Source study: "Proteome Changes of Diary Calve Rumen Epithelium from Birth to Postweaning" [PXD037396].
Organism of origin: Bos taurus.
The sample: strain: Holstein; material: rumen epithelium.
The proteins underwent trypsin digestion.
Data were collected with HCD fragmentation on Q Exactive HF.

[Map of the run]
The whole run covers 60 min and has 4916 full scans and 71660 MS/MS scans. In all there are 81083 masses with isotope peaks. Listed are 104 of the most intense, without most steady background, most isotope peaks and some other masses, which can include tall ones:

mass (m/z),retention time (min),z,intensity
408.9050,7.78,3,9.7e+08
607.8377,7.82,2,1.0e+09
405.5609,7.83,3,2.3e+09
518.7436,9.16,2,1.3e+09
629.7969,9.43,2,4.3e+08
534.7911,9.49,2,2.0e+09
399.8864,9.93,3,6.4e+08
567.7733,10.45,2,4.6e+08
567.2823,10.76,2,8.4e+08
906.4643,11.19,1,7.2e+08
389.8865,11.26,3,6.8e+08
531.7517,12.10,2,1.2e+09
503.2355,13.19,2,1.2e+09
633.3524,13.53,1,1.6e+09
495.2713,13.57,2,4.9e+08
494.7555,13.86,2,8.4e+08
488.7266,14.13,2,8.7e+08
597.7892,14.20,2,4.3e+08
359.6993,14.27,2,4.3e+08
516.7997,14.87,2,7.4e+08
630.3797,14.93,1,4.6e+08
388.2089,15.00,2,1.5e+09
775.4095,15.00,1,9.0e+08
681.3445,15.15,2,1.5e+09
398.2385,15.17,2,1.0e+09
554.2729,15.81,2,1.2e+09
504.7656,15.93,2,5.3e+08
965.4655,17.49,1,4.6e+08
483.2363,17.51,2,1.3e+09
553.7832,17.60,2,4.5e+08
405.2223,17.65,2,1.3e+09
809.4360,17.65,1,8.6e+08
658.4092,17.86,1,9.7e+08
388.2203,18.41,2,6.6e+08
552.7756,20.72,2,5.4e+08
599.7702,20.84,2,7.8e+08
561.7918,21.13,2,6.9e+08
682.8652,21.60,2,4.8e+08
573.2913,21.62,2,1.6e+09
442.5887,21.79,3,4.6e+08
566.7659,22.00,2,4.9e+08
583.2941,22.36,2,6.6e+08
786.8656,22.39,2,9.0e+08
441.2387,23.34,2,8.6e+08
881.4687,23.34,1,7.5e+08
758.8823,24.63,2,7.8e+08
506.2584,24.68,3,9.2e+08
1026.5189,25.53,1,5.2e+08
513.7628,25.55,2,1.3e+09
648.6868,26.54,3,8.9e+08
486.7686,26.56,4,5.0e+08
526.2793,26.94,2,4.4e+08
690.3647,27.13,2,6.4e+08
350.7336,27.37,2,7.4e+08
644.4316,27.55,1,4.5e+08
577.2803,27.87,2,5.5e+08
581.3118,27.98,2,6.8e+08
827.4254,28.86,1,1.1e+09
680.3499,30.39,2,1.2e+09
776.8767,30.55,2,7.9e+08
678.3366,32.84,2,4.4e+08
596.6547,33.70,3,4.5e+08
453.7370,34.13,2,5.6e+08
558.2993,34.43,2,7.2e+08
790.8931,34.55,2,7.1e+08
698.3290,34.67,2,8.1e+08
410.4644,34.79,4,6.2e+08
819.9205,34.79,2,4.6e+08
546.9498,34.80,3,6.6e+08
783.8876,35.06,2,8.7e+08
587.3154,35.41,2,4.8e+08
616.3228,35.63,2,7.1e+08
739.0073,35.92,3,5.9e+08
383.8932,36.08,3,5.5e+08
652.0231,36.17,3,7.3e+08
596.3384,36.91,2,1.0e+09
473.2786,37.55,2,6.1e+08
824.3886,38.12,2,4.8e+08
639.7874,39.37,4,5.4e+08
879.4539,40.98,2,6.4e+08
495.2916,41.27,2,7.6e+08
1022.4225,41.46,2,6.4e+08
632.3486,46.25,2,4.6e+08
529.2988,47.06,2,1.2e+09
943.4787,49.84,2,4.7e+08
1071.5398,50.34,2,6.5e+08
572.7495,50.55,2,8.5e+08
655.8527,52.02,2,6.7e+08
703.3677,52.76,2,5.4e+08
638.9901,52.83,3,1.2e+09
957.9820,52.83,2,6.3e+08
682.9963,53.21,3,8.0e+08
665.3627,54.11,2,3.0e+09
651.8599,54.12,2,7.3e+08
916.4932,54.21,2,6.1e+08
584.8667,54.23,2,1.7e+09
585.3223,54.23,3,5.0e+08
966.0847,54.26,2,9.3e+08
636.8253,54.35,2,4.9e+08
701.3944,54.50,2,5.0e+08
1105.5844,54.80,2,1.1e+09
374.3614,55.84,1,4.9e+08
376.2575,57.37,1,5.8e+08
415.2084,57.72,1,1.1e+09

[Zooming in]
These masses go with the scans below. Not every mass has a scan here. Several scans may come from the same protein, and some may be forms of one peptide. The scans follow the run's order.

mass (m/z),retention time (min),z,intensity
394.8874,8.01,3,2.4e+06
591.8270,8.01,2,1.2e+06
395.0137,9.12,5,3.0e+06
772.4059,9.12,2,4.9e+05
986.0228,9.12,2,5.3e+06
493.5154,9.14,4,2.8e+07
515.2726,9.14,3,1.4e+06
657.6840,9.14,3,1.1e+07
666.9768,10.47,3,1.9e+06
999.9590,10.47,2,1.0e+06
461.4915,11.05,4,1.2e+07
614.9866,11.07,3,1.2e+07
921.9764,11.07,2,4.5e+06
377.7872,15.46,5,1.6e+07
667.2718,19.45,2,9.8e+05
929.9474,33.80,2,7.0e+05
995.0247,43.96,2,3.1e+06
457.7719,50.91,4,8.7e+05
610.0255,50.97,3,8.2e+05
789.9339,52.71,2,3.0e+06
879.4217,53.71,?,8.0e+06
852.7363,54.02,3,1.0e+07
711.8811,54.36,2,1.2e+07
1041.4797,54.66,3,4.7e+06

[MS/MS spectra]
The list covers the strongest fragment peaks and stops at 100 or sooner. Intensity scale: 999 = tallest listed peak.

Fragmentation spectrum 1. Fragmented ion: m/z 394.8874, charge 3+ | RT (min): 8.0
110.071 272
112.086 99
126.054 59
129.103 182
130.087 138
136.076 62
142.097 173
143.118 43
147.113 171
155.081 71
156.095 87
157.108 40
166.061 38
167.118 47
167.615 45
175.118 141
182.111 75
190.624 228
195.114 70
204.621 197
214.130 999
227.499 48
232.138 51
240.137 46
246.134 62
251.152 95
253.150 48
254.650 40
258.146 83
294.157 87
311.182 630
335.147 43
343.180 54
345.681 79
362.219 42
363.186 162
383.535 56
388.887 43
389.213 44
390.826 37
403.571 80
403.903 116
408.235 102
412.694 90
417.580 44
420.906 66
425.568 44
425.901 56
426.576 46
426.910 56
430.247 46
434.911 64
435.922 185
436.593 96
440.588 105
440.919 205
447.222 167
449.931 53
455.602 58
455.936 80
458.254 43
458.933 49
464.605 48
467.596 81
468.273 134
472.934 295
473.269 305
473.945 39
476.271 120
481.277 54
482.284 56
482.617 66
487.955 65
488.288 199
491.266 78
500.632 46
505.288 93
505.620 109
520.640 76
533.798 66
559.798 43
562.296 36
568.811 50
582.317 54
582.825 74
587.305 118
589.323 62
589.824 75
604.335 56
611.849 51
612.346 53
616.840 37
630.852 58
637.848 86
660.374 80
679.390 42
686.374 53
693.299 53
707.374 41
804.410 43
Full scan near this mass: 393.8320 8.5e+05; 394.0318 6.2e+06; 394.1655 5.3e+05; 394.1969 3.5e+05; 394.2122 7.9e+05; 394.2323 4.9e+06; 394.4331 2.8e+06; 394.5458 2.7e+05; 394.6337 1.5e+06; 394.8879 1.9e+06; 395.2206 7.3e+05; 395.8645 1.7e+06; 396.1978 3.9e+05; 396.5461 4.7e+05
First choice: KLHEAQLSEK
Confidence in the match: 0.99
Protein: Nuclear pore complex protein Nup155 (NUP155, A0A3Q1M9F3)
Peaks accounted for: 147.113 y1 | 363.186 y3 | 476.271 y4 | 604.335 y5 | 804.410 y7 | 254.650 b4(2+) | 707.374 b6 | 129.103 y1-18 | 130.087 y1-17 | 258.146 y2-18 | 458.254 y4-18 | 587.305 y5-17 | 294.157 y5-17(2+) | 362.219 b3-17 | 491.266 b4-17 | 246.134 b4-17(2+) | 562.296 b5-17 | 345.681 b6-17(2+) | 679.390 a6 | 388.887 parent-18(3+) | 389.213 parent-17(3+) | 110.071 imm(H)

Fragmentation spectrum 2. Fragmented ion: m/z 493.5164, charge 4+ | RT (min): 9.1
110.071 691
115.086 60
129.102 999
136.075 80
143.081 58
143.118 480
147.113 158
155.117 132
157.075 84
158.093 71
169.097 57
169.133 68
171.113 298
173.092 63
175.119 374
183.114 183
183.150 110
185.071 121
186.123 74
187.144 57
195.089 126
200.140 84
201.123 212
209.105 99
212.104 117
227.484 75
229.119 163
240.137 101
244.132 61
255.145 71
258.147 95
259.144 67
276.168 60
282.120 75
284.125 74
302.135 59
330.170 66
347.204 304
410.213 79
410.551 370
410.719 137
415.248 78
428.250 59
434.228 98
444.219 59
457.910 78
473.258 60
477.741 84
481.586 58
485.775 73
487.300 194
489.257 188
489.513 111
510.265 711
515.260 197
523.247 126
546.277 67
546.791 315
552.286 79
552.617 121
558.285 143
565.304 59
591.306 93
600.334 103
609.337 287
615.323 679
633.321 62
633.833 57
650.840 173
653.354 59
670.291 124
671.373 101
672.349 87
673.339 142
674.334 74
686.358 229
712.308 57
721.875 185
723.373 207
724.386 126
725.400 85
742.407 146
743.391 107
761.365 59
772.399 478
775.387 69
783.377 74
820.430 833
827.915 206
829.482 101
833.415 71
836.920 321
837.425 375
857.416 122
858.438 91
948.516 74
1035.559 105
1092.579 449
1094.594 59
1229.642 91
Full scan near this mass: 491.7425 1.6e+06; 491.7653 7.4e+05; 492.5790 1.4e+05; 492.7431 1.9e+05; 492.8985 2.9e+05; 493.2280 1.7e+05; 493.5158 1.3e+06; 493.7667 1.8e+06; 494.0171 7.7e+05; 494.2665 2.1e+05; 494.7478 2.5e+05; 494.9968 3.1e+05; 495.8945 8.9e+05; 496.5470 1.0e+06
First choice: KAVETAAAHGSKPNVYATR
Confidence in the match: 0.99
Protein: Protein-glutamine gamma-glutamyltransferase K (TGM1, F1MBB7)
Peaks accounted for: 175.119 y1 | 276.168 y2 | 347.204 y3 | 510.265 y4 | 609.337 y5 | 723.373 y6 | 820.430 y7 | 410.719 y7(2+) | 948.516 y8 | 1035.559 y9 | 1092.579 y10 | 546.791 y10(2+) | 1229.642 y11 | 615.323 y11(2+) | 410.551 y11(3+) | 650.840 y12(2+) | 434.228 y12(3+) | 686.358 y13(2+) | 457.910 y13(3+) | 721.875 y14(2+) | 481.586 y14(3+) | 772.399 y15(2+) | 836.920 y16(2+) | 558.285 y16(3+) | 591.306 y17(3+) | 200.140 b2 | 428.250 b4 | 600.334 b6 | 671.373 b7 | 742.407 b8 | 158.093 y1-17 | 259.144 y2-17 | 827.915 y16-18(2+) | 183.114 b2-17 | 653.354 b7-18 | 673.339 b14-17(2+) | 489.257 parent-17(4+) | 115.086 internal AA-28 | 143.081 internal AA | 143.118 internal AV-28 | 171.113 internal AV | 173.092 internal TA | 195.089 internal HG | 201.123 internal VE-28 | 209.105 internal AH | 212.104 internal PN | 229.119 internal VE | 282.120 internal HGS | 284.125 internal ETA-18 | 302.135 internal ETA | 410.213 internal HGSK | 110.071 imm(H) | 136.075 imm(Y) | 837.425 y16(2+) M+1

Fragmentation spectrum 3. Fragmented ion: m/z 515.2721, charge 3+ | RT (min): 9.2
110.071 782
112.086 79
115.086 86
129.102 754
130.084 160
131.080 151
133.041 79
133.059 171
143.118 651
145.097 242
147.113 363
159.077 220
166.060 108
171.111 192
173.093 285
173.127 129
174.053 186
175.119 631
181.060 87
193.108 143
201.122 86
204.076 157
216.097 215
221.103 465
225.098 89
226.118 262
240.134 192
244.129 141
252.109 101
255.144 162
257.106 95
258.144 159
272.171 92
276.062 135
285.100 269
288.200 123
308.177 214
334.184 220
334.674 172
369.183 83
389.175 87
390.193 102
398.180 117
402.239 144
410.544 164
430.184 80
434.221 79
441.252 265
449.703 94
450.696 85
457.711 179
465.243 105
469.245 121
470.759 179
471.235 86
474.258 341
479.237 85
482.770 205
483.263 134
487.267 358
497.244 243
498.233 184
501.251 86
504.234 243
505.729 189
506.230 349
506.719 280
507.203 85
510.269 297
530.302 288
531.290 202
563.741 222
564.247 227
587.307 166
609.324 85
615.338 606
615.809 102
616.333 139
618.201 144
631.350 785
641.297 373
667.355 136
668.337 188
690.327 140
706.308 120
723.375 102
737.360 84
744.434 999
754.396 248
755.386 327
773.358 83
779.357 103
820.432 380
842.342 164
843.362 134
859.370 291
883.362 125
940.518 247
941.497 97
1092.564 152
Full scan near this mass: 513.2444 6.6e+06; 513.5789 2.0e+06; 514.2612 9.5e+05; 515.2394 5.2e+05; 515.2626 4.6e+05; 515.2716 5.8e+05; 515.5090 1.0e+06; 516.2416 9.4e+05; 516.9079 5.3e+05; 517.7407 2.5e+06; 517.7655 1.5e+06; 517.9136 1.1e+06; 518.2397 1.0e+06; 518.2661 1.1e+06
Compared with scan 2, the neutral mass is about 427.24 Da lighter. The two peak together, so the shorter may have broken off the longer in the ion source. Shared peaks include that scan's y1, y4, y5, y6, y7 and y10. Moved by the same mass: that scan's b6 to 173.093 (b2 here), b7 to 244.129 (b3 here).
First choice: TAAAHGSKPNVYATR
Confidence in the match: 0.85
Alternatives: anything else, probability 0.15
Protein: Protein-glutamine gamma-glutamyltransferase K (TGM1, F1MBB7)
Peaks accounted for: 175.119 y1 | 510.269 y4 | 609.324 y5 | 723.375 y6 | 820.432 y7 | 1092.564 y10 | 173.093 b2 | 244.129 b3 | 226.118 b3-18 | 434.221 b5-18 | 145.097 a2 | 110.071 imm(H) | 112.086 imm(R-17)

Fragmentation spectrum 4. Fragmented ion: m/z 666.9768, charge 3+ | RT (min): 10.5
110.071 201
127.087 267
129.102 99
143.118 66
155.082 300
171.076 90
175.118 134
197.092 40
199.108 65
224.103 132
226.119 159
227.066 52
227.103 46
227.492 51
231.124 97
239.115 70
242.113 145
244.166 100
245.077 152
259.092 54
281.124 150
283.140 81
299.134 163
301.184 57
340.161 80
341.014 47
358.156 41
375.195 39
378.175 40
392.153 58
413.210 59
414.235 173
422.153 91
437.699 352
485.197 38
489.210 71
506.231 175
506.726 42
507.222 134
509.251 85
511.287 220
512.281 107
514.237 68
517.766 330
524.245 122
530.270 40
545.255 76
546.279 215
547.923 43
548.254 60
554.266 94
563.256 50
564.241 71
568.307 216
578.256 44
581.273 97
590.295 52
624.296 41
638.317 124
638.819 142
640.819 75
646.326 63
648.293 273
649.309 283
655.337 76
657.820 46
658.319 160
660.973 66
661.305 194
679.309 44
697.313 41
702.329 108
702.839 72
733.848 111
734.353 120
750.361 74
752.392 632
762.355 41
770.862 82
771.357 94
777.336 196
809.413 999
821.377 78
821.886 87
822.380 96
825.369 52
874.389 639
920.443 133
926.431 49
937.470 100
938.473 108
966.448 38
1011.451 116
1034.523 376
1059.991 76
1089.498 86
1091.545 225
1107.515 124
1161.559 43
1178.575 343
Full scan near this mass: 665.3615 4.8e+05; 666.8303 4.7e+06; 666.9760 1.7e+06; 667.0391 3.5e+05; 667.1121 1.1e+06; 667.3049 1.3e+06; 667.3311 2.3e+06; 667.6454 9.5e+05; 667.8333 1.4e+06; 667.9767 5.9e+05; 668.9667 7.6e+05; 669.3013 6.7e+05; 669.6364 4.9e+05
First choice: EDITHTYKHPEGSEAER
Confidence in the match: 0.99
Protein: Protein-glutamine gamma-glutamyltransferase K (TGM1, F1MBB7)
Peaks accounted for: 175.118 y1 | 375.195 y3 | 648.293 y6 | 777.336 y7 | 874.389 y8 | 437.699 y8(2+) | 1011.451 y9 | 506.231 y9(2+) | 702.329 y12(2+) | 770.862 y13(2+) | 821.377 y14(2+) | 547.923 y14(3+) | 245.077 b2 | 358.156 b3 | 697.313 b6 | 762.355 y13-17(2+) | 926.431 y16-18(2+) | 227.066 b2-18 | 578.256 b5-18 | 679.309 b6-18 | 340.161 b6-18(2+) | 1107.515 b9-18 | 554.266 b9-18(2+) | 660.973 parent-18(3+) | 661.305 parent-17(3+) | 530.270 internal HTYK | 110.071 imm(H) | 548.254 y14(3+) M+1 | 771.357 y13(2+) M+1 | 821.886 y14(2+) M+1 | 822.380 y14(2+) M+2

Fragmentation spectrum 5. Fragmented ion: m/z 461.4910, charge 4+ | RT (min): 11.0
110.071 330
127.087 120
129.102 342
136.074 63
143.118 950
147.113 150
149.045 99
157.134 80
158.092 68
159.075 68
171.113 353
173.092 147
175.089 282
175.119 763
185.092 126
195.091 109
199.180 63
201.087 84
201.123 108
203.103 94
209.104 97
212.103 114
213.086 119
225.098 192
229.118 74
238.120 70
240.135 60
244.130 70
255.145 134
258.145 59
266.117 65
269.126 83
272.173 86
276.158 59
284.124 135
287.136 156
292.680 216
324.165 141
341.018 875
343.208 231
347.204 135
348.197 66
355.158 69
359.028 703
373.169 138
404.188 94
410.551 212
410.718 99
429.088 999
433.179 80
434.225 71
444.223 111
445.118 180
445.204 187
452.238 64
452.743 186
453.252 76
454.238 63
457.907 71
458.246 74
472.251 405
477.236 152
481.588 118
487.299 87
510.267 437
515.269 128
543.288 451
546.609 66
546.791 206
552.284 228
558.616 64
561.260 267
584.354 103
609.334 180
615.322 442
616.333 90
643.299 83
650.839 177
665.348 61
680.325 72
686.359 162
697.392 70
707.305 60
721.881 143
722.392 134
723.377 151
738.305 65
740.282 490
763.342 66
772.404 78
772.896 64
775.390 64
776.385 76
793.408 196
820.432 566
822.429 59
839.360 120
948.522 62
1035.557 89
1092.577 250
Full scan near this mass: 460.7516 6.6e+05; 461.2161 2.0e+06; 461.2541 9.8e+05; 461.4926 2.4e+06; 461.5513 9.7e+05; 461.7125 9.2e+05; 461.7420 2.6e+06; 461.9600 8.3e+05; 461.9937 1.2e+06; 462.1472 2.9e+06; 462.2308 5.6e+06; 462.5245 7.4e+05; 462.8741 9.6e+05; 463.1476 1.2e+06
Against scan 2, this peptide measures about 128.10 Da lighter. The peaks in common include scan 2's y11(3+), y12(2+), y12(3+), y13(2+), y13(3+), y14(2+), y14(3+) and y15(2+).
First choice: AVETAAAHGSKPNVYATR
Confidence in the match: 0.99
Protein: Protein-glutamine gamma-glutamyltransferase K (TGM1, F1MBB7)
Peaks accounted for: 175.119 y1 | 347.204 y3 | 510.267 y4 | 609.334 y5 | 723.377 y6 | 820.432 y7 | 410.718 y7(2+) | 948.522 y8 | 1035.557 y9 | 1092.577 y10 | 546.791 y10(2+) | 615.322 y11(2+) | 410.551 y11(3+) | 650.839 y12(2+) | 434.225 y12(3+) | 686.359 y13(2+) | 457.907 y13(3+) | 721.881 y14(2+) | 481.588 y14(3+) | 772.404 y15(2+) | 515.269 y15(3+) | 171.113 b2 | 158.092 y1-17 | 775.390 b16-18(2+) | 143.118 a2 | 244.130 internal TAA | 373.169 internal ETAA | 110.071 imm(H) | 136.074 imm(Y) | 458.246 y13(3+) M+1

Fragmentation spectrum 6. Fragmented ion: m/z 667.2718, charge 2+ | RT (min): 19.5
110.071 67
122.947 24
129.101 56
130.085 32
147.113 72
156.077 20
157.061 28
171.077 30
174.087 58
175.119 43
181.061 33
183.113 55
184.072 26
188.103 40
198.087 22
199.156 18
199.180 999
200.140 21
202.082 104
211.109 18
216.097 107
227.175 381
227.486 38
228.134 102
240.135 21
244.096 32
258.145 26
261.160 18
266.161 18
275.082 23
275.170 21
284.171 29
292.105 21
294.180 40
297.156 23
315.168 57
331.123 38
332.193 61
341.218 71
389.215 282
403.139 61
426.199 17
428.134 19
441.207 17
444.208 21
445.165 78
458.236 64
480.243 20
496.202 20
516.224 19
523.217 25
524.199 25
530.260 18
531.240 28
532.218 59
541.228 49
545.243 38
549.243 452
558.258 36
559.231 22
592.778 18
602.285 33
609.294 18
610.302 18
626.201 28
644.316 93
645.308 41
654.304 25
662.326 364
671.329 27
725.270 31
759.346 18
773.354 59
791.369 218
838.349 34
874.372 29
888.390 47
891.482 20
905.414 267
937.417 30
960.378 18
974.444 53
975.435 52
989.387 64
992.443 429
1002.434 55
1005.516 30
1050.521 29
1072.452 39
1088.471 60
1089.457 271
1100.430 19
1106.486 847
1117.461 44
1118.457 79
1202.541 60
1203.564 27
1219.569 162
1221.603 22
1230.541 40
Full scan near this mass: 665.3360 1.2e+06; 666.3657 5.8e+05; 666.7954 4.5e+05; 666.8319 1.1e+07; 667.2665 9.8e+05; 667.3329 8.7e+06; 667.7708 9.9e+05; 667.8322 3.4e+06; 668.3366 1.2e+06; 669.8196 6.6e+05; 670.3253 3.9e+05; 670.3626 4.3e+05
First choice: NTEDDDWGPER
Confidence in the match: 0.90
Protein: Protein-glutamine gamma-glutamyltransferase K (TGM1, F1MBB7)
Peaks accounted for: 175.119 y1 | 458.236 y4 | 644.316 y5 | 759.346 y6 | 874.372 y7 | 989.387 y8 | 1118.457 y9 | 216.097 b2 | 441.207 y4-17 | 1100.430 y9-18 | 198.087 b2-18 | 188.103 a2
Probable co-eluting peptide: ILNSNELC(+57.02)GGQK (2+, m/z 666.83): 147.113 y1 | 227.175 b2 | 275.170 y2 | 332.193 y3 | 341.218 b3 | 389.215 y4 | 549.243 y5 | 662.326 y6 | 791.369 y7 | 905.414 y8 | 992.443 y9 | 1106.486 y10 | 1219.569 y11

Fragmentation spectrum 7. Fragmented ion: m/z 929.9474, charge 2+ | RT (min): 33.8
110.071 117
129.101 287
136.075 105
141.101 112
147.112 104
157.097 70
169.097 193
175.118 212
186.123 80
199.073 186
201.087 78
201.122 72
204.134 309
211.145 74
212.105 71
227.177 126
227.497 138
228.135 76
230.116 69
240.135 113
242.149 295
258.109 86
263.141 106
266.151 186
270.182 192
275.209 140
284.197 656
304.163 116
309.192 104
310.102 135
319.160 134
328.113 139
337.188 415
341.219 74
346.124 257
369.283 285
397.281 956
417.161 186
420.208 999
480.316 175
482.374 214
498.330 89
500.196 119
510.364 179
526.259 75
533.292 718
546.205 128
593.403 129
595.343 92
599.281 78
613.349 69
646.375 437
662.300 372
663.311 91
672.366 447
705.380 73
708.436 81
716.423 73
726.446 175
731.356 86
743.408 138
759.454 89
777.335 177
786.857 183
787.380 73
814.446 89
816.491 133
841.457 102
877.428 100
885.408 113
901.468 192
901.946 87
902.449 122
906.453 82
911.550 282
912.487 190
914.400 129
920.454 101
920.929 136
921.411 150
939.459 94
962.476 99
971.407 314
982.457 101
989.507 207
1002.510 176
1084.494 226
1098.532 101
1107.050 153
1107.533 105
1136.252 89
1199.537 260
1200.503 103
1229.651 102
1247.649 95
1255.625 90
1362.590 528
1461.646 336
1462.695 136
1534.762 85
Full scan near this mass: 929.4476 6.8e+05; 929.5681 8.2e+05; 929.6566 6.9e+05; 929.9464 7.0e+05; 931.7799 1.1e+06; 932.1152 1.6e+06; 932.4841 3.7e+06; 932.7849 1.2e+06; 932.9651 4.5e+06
First choice: GVIQVYDLGHDGQGMNR
Confidence in the match: 0.99
Protein: Nuclear pore complex protein Nup155 (NUP155, A0A3Q1M9F3)
Peaks accounted for: 175.118 y1 | 420.208 y3 | 662.300 y6 | 777.335 y7 | 914.400 y8 | 971.407 y9 | 1084.494 y10 | 1199.537 y11 | 1362.590 y12 | 1461.646 y13 | 157.097 b2 | 270.182 b3 | 786.857 y14-17(2+) | 129.101 a2 | 920.929 parent-18(2+) | 341.219 internal VIQ | 110.071 imm(H) | 136.075 imm(Y)

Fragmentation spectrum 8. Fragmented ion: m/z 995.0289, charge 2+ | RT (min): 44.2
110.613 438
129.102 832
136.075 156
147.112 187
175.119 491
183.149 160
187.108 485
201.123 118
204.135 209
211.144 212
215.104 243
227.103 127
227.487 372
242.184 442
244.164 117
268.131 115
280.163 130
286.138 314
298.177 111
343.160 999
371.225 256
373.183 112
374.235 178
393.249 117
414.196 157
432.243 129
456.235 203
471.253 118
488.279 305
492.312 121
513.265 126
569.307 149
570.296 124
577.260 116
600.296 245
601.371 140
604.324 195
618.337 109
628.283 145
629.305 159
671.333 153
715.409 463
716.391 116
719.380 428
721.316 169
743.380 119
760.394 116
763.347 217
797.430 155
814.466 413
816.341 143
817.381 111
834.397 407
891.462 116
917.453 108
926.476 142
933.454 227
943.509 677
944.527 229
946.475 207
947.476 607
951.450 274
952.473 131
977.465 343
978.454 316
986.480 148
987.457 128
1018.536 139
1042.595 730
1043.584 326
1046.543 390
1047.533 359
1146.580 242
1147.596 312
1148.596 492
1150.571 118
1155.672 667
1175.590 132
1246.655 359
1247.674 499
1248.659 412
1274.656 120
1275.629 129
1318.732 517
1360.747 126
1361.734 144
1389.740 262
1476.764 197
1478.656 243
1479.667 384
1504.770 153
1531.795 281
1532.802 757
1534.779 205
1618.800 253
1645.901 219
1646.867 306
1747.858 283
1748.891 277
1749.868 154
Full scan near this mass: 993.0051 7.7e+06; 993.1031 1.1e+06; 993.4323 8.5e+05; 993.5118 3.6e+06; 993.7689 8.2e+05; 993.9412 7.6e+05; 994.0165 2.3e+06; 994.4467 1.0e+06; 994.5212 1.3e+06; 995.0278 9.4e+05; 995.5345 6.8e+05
First choice: IKENDAYLVEVNLNNIK
Confidence in the match: 0.90
Protein: Tropomodulin 3 (TMOD3, A0AAA9RRS3)
Peaks accounted for: 147.112 y1 | 374.235 y3 | 488.279 y4 | 601.371 y5 | 715.409 y6 | 814.466 y7 | 943.509 y8 | 1042.595 y9 | 1155.672 y10 | 1318.732 y11 | 1389.740 y12 | 1504.770 y13 | 1747.858 y15 | 242.184 b2 | 371.225 b3 | 600.296 b5 | 671.333 b6 | 834.397 b7 | 947.476 b8 | 1046.543 b9 | 1175.590 b10 | 1274.656 b11 | 129.102 y1-18 | 471.253 y4-17 | 926.476 y8-17 | 817.381 b7-17 | 1147.596 a10 | 1246.655 a11 | 343.160 internal EVN | 136.075 imm(Y)

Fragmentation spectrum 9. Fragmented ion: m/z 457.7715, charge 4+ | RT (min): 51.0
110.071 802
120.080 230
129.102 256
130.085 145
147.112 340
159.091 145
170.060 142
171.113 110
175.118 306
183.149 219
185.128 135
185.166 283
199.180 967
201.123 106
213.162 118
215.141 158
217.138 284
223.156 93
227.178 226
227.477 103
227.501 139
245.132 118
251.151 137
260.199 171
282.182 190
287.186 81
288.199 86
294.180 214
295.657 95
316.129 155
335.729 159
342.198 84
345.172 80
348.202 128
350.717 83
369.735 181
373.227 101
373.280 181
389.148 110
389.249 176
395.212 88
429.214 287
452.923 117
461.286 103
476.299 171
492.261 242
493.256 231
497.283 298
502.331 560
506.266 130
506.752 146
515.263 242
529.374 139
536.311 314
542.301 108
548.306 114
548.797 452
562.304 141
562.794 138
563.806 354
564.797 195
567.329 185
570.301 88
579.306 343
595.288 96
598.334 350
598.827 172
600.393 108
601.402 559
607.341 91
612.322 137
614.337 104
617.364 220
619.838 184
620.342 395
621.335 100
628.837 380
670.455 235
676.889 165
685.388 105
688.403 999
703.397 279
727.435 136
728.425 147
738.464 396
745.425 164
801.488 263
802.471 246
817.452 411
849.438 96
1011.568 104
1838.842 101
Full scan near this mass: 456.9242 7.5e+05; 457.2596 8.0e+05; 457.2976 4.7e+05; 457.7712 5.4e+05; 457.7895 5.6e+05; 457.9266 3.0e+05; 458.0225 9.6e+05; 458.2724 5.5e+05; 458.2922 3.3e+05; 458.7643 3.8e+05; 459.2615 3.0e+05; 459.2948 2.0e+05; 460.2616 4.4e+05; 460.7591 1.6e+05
First choice: KPLHLLDC(+57.02)IHVLLTR
Confidence in the match: 0.99
Protein: Nuclear pore complex protein Nup155 (NUP155, A0A3Q1M9F3)
Peaks accounted for: 175.118 y1 | 389.249 y3 | 502.331 y4 | 601.402 y5 | 738.464 y6 | 369.735 y6(2+) | 1011.568 y8 | 563.806 y9(2+) | 620.342 y10(2+) | 676.889 y11(2+) | 745.425 y12(2+) | 497.283 y12(3+) | 567.329 y14(3+) | 476.299 b4 | 614.337 b10(2+) | 348.202 internal PLH | 389.148 internal LDC(+57.02) | 461.286 internal PLHL | 110.071 imm(H)

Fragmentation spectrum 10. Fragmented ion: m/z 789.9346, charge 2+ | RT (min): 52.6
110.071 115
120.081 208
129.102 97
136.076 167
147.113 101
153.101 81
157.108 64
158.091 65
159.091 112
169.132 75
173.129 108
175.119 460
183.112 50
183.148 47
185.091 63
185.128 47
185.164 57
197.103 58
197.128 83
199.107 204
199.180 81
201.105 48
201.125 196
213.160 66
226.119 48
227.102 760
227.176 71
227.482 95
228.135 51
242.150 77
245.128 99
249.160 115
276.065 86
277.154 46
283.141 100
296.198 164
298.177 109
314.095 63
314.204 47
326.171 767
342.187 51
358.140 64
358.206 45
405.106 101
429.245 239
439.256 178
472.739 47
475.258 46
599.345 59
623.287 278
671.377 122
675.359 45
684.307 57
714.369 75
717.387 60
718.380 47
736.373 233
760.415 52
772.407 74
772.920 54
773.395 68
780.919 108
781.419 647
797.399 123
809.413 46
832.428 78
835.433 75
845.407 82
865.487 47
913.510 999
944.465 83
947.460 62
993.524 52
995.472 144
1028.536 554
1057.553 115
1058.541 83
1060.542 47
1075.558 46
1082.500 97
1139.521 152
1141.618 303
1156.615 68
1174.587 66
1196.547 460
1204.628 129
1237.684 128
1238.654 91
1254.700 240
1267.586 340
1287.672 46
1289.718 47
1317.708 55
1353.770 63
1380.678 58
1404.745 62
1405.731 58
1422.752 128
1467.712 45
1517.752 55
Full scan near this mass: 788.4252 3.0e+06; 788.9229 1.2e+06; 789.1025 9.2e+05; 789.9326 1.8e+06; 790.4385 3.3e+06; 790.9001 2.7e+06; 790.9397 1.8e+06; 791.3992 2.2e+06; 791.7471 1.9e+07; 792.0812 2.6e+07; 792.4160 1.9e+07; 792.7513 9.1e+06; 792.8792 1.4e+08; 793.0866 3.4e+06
First choice: RGQPFQMVLFLSR
Confidence in the match: 0.99
Protein: Protein-glutamine gamma-glutamyltransferase K (TGM1, F1MBB7)
Peaks accounted for: 175.119 y1 | 865.487 y7 | 1237.684 y10 | 1422.752 y12 | 342.187 b3 | 714.369 b6 | 845.407 b7 | 944.465 b8 | 472.739 b8(2+) | 1057.553 b9 | 1204.628 b10 | 1317.708 b11 | 1404.745 b12 | 157.108 y1-18 | 158.091 y1-17 | 245.128 y2-17 | 358.206 y3-17 | 1405.731 y12-17 | 197.103 b2-17 | 1289.718 a11 | 780.919 parent-18(2+) | 781.419 parent-17(2+) | 283.141 internal GQP | 120.081 imm(F)

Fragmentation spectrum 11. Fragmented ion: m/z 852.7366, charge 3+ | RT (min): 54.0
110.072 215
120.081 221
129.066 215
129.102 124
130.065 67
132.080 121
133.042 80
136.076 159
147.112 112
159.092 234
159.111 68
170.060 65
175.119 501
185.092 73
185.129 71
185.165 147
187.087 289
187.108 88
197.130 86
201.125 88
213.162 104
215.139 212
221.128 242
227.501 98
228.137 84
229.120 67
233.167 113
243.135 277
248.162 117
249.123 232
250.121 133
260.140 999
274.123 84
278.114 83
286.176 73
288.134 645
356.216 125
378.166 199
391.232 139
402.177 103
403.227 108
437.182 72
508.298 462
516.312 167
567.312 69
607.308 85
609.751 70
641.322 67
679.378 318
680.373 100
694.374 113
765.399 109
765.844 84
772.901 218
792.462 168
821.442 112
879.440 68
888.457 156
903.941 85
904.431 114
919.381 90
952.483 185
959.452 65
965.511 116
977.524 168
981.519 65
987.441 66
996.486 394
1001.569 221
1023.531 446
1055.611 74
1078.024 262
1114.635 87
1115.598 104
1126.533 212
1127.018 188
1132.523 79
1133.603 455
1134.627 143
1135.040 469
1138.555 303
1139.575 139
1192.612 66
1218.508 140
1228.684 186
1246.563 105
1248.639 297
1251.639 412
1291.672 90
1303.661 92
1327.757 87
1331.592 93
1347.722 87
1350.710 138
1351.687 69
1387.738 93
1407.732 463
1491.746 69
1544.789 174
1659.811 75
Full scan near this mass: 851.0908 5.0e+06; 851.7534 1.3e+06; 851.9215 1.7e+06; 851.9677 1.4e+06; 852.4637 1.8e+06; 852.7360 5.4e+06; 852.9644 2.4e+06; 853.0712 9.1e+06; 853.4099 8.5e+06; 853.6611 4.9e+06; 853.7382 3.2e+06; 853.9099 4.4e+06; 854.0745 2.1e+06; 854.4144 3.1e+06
First choice: TWNYGQFDHGVLDAC(+57.02)LYILDR
Confidence in the match: 0.99
Protein: Protein-glutamine gamma-glutamyltransferase K (TGM1, F1MBB7)
Peaks accounted for: 175.119 y1 | 403.227 y3 | 516.312 y4 | 679.378 y5 | 792.462 y6 | 1023.531 y8 | 1138.555 y9 | 1251.639 y10 | 1350.710 y11 | 1407.732 y12 | 1544.789 y13 | 772.901 y13(2+) | 1659.811 y14 | 903.941 y15(2+) | 996.486 y17(2+) | 1078.024 y18(2+) | 1135.040 y19(2+) | 288.134 b2 | 402.177 b3 | 1126.533 y19-17(2+) | 260.140 a2 | 185.165 internal VL-28 | 201.125 internal LD-28 | 213.162 internal VL | 229.120 internal LD | 250.121 internal NY-28 | 274.123 internal C(+57.02)L | 278.114 internal NY | 437.182 internal C(+57.02)LY | 110.072 imm(H) | 120.081 imm(F) | 133.042 imm(C(cam)) | 136.076 imm(Y) | 159.092 imm(W)
Probable co-eluting peptide: EILVGDVGVTITDPFK (2+, m/z 851.97): 147.112 y1 | 243.135 b2 | 356.216 b3 | 391.232 y3 | 607.308 y5 | 821.442 y7 | 977.524 y9 | 1248.639 y12 | 1347.722 y13

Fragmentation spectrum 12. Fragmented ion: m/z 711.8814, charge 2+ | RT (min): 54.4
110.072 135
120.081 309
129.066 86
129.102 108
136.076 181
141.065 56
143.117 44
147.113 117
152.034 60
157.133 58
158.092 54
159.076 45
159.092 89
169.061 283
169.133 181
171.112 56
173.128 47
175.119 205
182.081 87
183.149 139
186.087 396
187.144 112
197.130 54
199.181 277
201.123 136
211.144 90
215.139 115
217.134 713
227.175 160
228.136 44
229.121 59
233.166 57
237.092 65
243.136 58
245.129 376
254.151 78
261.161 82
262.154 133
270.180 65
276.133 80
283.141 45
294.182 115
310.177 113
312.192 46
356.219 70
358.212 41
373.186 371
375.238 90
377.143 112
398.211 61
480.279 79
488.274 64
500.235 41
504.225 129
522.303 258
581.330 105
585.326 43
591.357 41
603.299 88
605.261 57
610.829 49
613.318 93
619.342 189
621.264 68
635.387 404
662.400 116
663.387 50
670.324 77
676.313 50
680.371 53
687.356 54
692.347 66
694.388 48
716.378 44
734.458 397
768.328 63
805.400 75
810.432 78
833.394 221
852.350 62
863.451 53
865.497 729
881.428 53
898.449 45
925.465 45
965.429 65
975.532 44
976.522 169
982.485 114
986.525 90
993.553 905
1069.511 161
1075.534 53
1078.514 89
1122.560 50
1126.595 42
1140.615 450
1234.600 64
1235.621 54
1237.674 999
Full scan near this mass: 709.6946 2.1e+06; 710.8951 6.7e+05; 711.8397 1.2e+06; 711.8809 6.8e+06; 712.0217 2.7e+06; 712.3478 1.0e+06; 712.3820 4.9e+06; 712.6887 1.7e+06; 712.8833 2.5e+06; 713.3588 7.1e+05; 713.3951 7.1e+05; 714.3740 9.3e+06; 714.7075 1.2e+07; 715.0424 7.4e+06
Against scan 10, the neutral mass is about 156.11 Da lighter. The peaks in common include that scan's y1, y7 and y10. Shifted by that mass: that scan's b3 to 186.087 (b2 here).
First choice: GQPFQMVLFLSR
Confidence in the match: 0.99
Protein: Protein-glutamine gamma-glutamyltransferase K (TGM1, F1MBB7)
Peaks accounted for: 175.119 y1 | 262.154 y2 | 375.238 y3 | 522.303 y4 | 635.387 y5 | 734.458 y6 | 865.497 y7 | 993.553 y8 | 1140.615 y9 | 1237.674 y10 | 619.342 y10(2+) | 186.087 b2 | 283.141 b3 | 358.212 y3-17 | 976.522 y8-17 | 488.274 y8-18(2+) | 610.829 y10-17(2+) | 169.061 b2-17 | 158.092 a2 | 173.128 internal LS-28 | 201.123 internal LS | 217.134 internal PF-28 | 233.166 internal LF-28 | 245.129 internal PF | 261.161 internal LF | 276.133 internal FQ | 373.186 internal QPF | 504.225 internal PFQM | 603.299 internal PFQMV | 716.378 internal PFQMVL | 120.081 imm(F)

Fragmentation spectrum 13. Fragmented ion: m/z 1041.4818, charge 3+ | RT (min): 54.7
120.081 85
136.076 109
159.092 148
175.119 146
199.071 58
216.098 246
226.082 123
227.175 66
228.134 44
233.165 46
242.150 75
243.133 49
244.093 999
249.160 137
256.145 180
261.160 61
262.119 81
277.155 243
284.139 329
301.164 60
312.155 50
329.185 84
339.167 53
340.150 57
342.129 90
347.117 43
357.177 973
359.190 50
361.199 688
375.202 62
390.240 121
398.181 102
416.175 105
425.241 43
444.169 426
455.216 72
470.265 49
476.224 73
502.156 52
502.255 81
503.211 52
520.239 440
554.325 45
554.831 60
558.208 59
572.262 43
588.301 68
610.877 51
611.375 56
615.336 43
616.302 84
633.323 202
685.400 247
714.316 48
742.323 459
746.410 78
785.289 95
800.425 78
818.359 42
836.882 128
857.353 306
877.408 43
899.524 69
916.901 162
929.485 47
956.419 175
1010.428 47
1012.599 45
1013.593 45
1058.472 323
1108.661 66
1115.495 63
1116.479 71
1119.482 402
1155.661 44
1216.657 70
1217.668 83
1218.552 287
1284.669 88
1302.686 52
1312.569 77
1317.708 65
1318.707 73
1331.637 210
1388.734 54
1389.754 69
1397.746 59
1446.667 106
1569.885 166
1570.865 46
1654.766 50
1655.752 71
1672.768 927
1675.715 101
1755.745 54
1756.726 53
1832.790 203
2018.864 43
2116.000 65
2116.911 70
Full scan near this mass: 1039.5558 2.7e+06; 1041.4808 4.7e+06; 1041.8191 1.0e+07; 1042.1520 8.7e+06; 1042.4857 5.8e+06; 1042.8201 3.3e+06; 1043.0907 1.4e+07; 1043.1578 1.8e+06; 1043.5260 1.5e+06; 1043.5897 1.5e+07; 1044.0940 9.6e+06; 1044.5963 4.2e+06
First choice: NEIYILFNPWC(+57.02)PEDIVYVDHEDWR
Confidence in the match: 0.99
Protein: Protein-glutamine gamma-glutamyltransferase K (TGM1, F1MBB7)
Peaks accounted for: 175.119 y1 | 361.199 y2 | 476.224 y3 | 742.323 y5 | 857.353 y6 | 956.419 y7 | 1119.482 y8 | 1218.552 y9 | 1331.637 y10 | 1446.667 y11 | 1672.768 y13 | 836.882 y13(2+) | 1832.790 y14 | 916.901 y14(2+) | 2018.864 y15 | 1058.472 y16(2+) | 1115.495 y17(2+) | 244.093 b2 | 357.177 b3 | 520.239 b4 | 633.323 b5 | 746.410 b6 | 226.082 b2-18 | 339.167 b3-18 | 340.150 b3-17 | 503.211 b4-17 | 616.302 b5-17 | 216.098 a2 | 329.185 a3 | 227.175 internal IL | 233.165 internal LF-28 | 243.133 internal EI | 249.160 internal IY-28 | 256.145 internal PW-28 | 261.160 internal LF | 262.119 internal FN | 277.155 internal IY | 284.139 internal PW | 342.129 internal PED | 347.117 internal WC(+57.02) | 375.202 internal LFN | 390.240 internal IYI | 398.181 internal NPW | 444.169 internal PWC(+57.02) | 455.216 internal PEDI | 502.156 internal C(+57.02)PED | 558.208 internal NPWC(+57.02) | 785.289 internal PWC(+57.02)PED | 120.081 imm(F) | 136.076 imm(Y) | 159.092 imm(W)

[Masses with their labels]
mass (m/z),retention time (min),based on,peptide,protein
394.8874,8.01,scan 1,KLHEAQLSEK,NUP155
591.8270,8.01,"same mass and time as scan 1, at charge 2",KLHEAQLSEK,NUP155
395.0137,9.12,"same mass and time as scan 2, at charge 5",KAVETAAAHGSKPNVYATR,TGM1
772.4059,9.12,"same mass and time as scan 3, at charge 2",TAAAHGSKPNVYATR,TGM1
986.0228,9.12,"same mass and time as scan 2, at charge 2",KAVETAAAHGSKPNVYATR,TGM1
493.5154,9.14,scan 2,KAVETAAAHGSKPNVYATR,TGM1
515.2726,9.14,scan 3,TAAAHGSKPNVYATR,TGM1
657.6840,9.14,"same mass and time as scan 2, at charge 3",KAVETAAAHGSKPNVYATR,TGM1
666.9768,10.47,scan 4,EDITHTYKHPEGSEAER,TGM1
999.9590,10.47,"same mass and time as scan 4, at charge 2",EDITHTYKHPEGSEAER,TGM1
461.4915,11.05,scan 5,AVETAAAHGSKPNVYATR,TGM1
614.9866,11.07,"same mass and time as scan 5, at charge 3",AVETAAAHGSKPNVYATR,TGM1
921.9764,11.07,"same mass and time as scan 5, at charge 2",AVETAAAHGSKPNVYATR,TGM1
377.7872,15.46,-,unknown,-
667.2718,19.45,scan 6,NTEDDDWGPER,TGM1
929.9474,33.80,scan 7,GVIQVYDLGHDGQGMNR,NUP155
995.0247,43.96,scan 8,IKENDAYLVEVNLNNIK,TMOD3
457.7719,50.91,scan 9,KPLHLLDC(+57.02)IHVLLTR,NUP155
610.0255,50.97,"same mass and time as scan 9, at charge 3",KPLHLLDC(+57.02)IHVLLTR,NUP155
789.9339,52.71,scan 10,RGQPFQMVLFLSR,TGM1
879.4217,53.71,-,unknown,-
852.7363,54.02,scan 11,TWNYGQFDHGVLDAC(+57.02)LYILDR,TGM1
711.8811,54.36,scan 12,GQPFQMVLFLSR,TGM1
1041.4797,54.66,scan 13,NEIYILFNPWC(+57.02)PEDIVYVDHEDWR,TGM1

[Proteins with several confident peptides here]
- Scans 1, 7 and 9: 3 peptides of Nuclear pore complex protein Nup155 (NUP155, A0A3Q1M9F3). These scans cover residues 356-372, 824-833 and 1377-1391 of its 1449 residues.
- Scans 2, 3, 4, 5, 6, 10, 11, 12 and 13: 9 peptides of Protein-glutamine gamma-glutamyltransferase K (TGM1, F1MBB7). These scans cover residues 61-71, 174-186, 272-295, 318-338 and 569-604 of its 847 residues.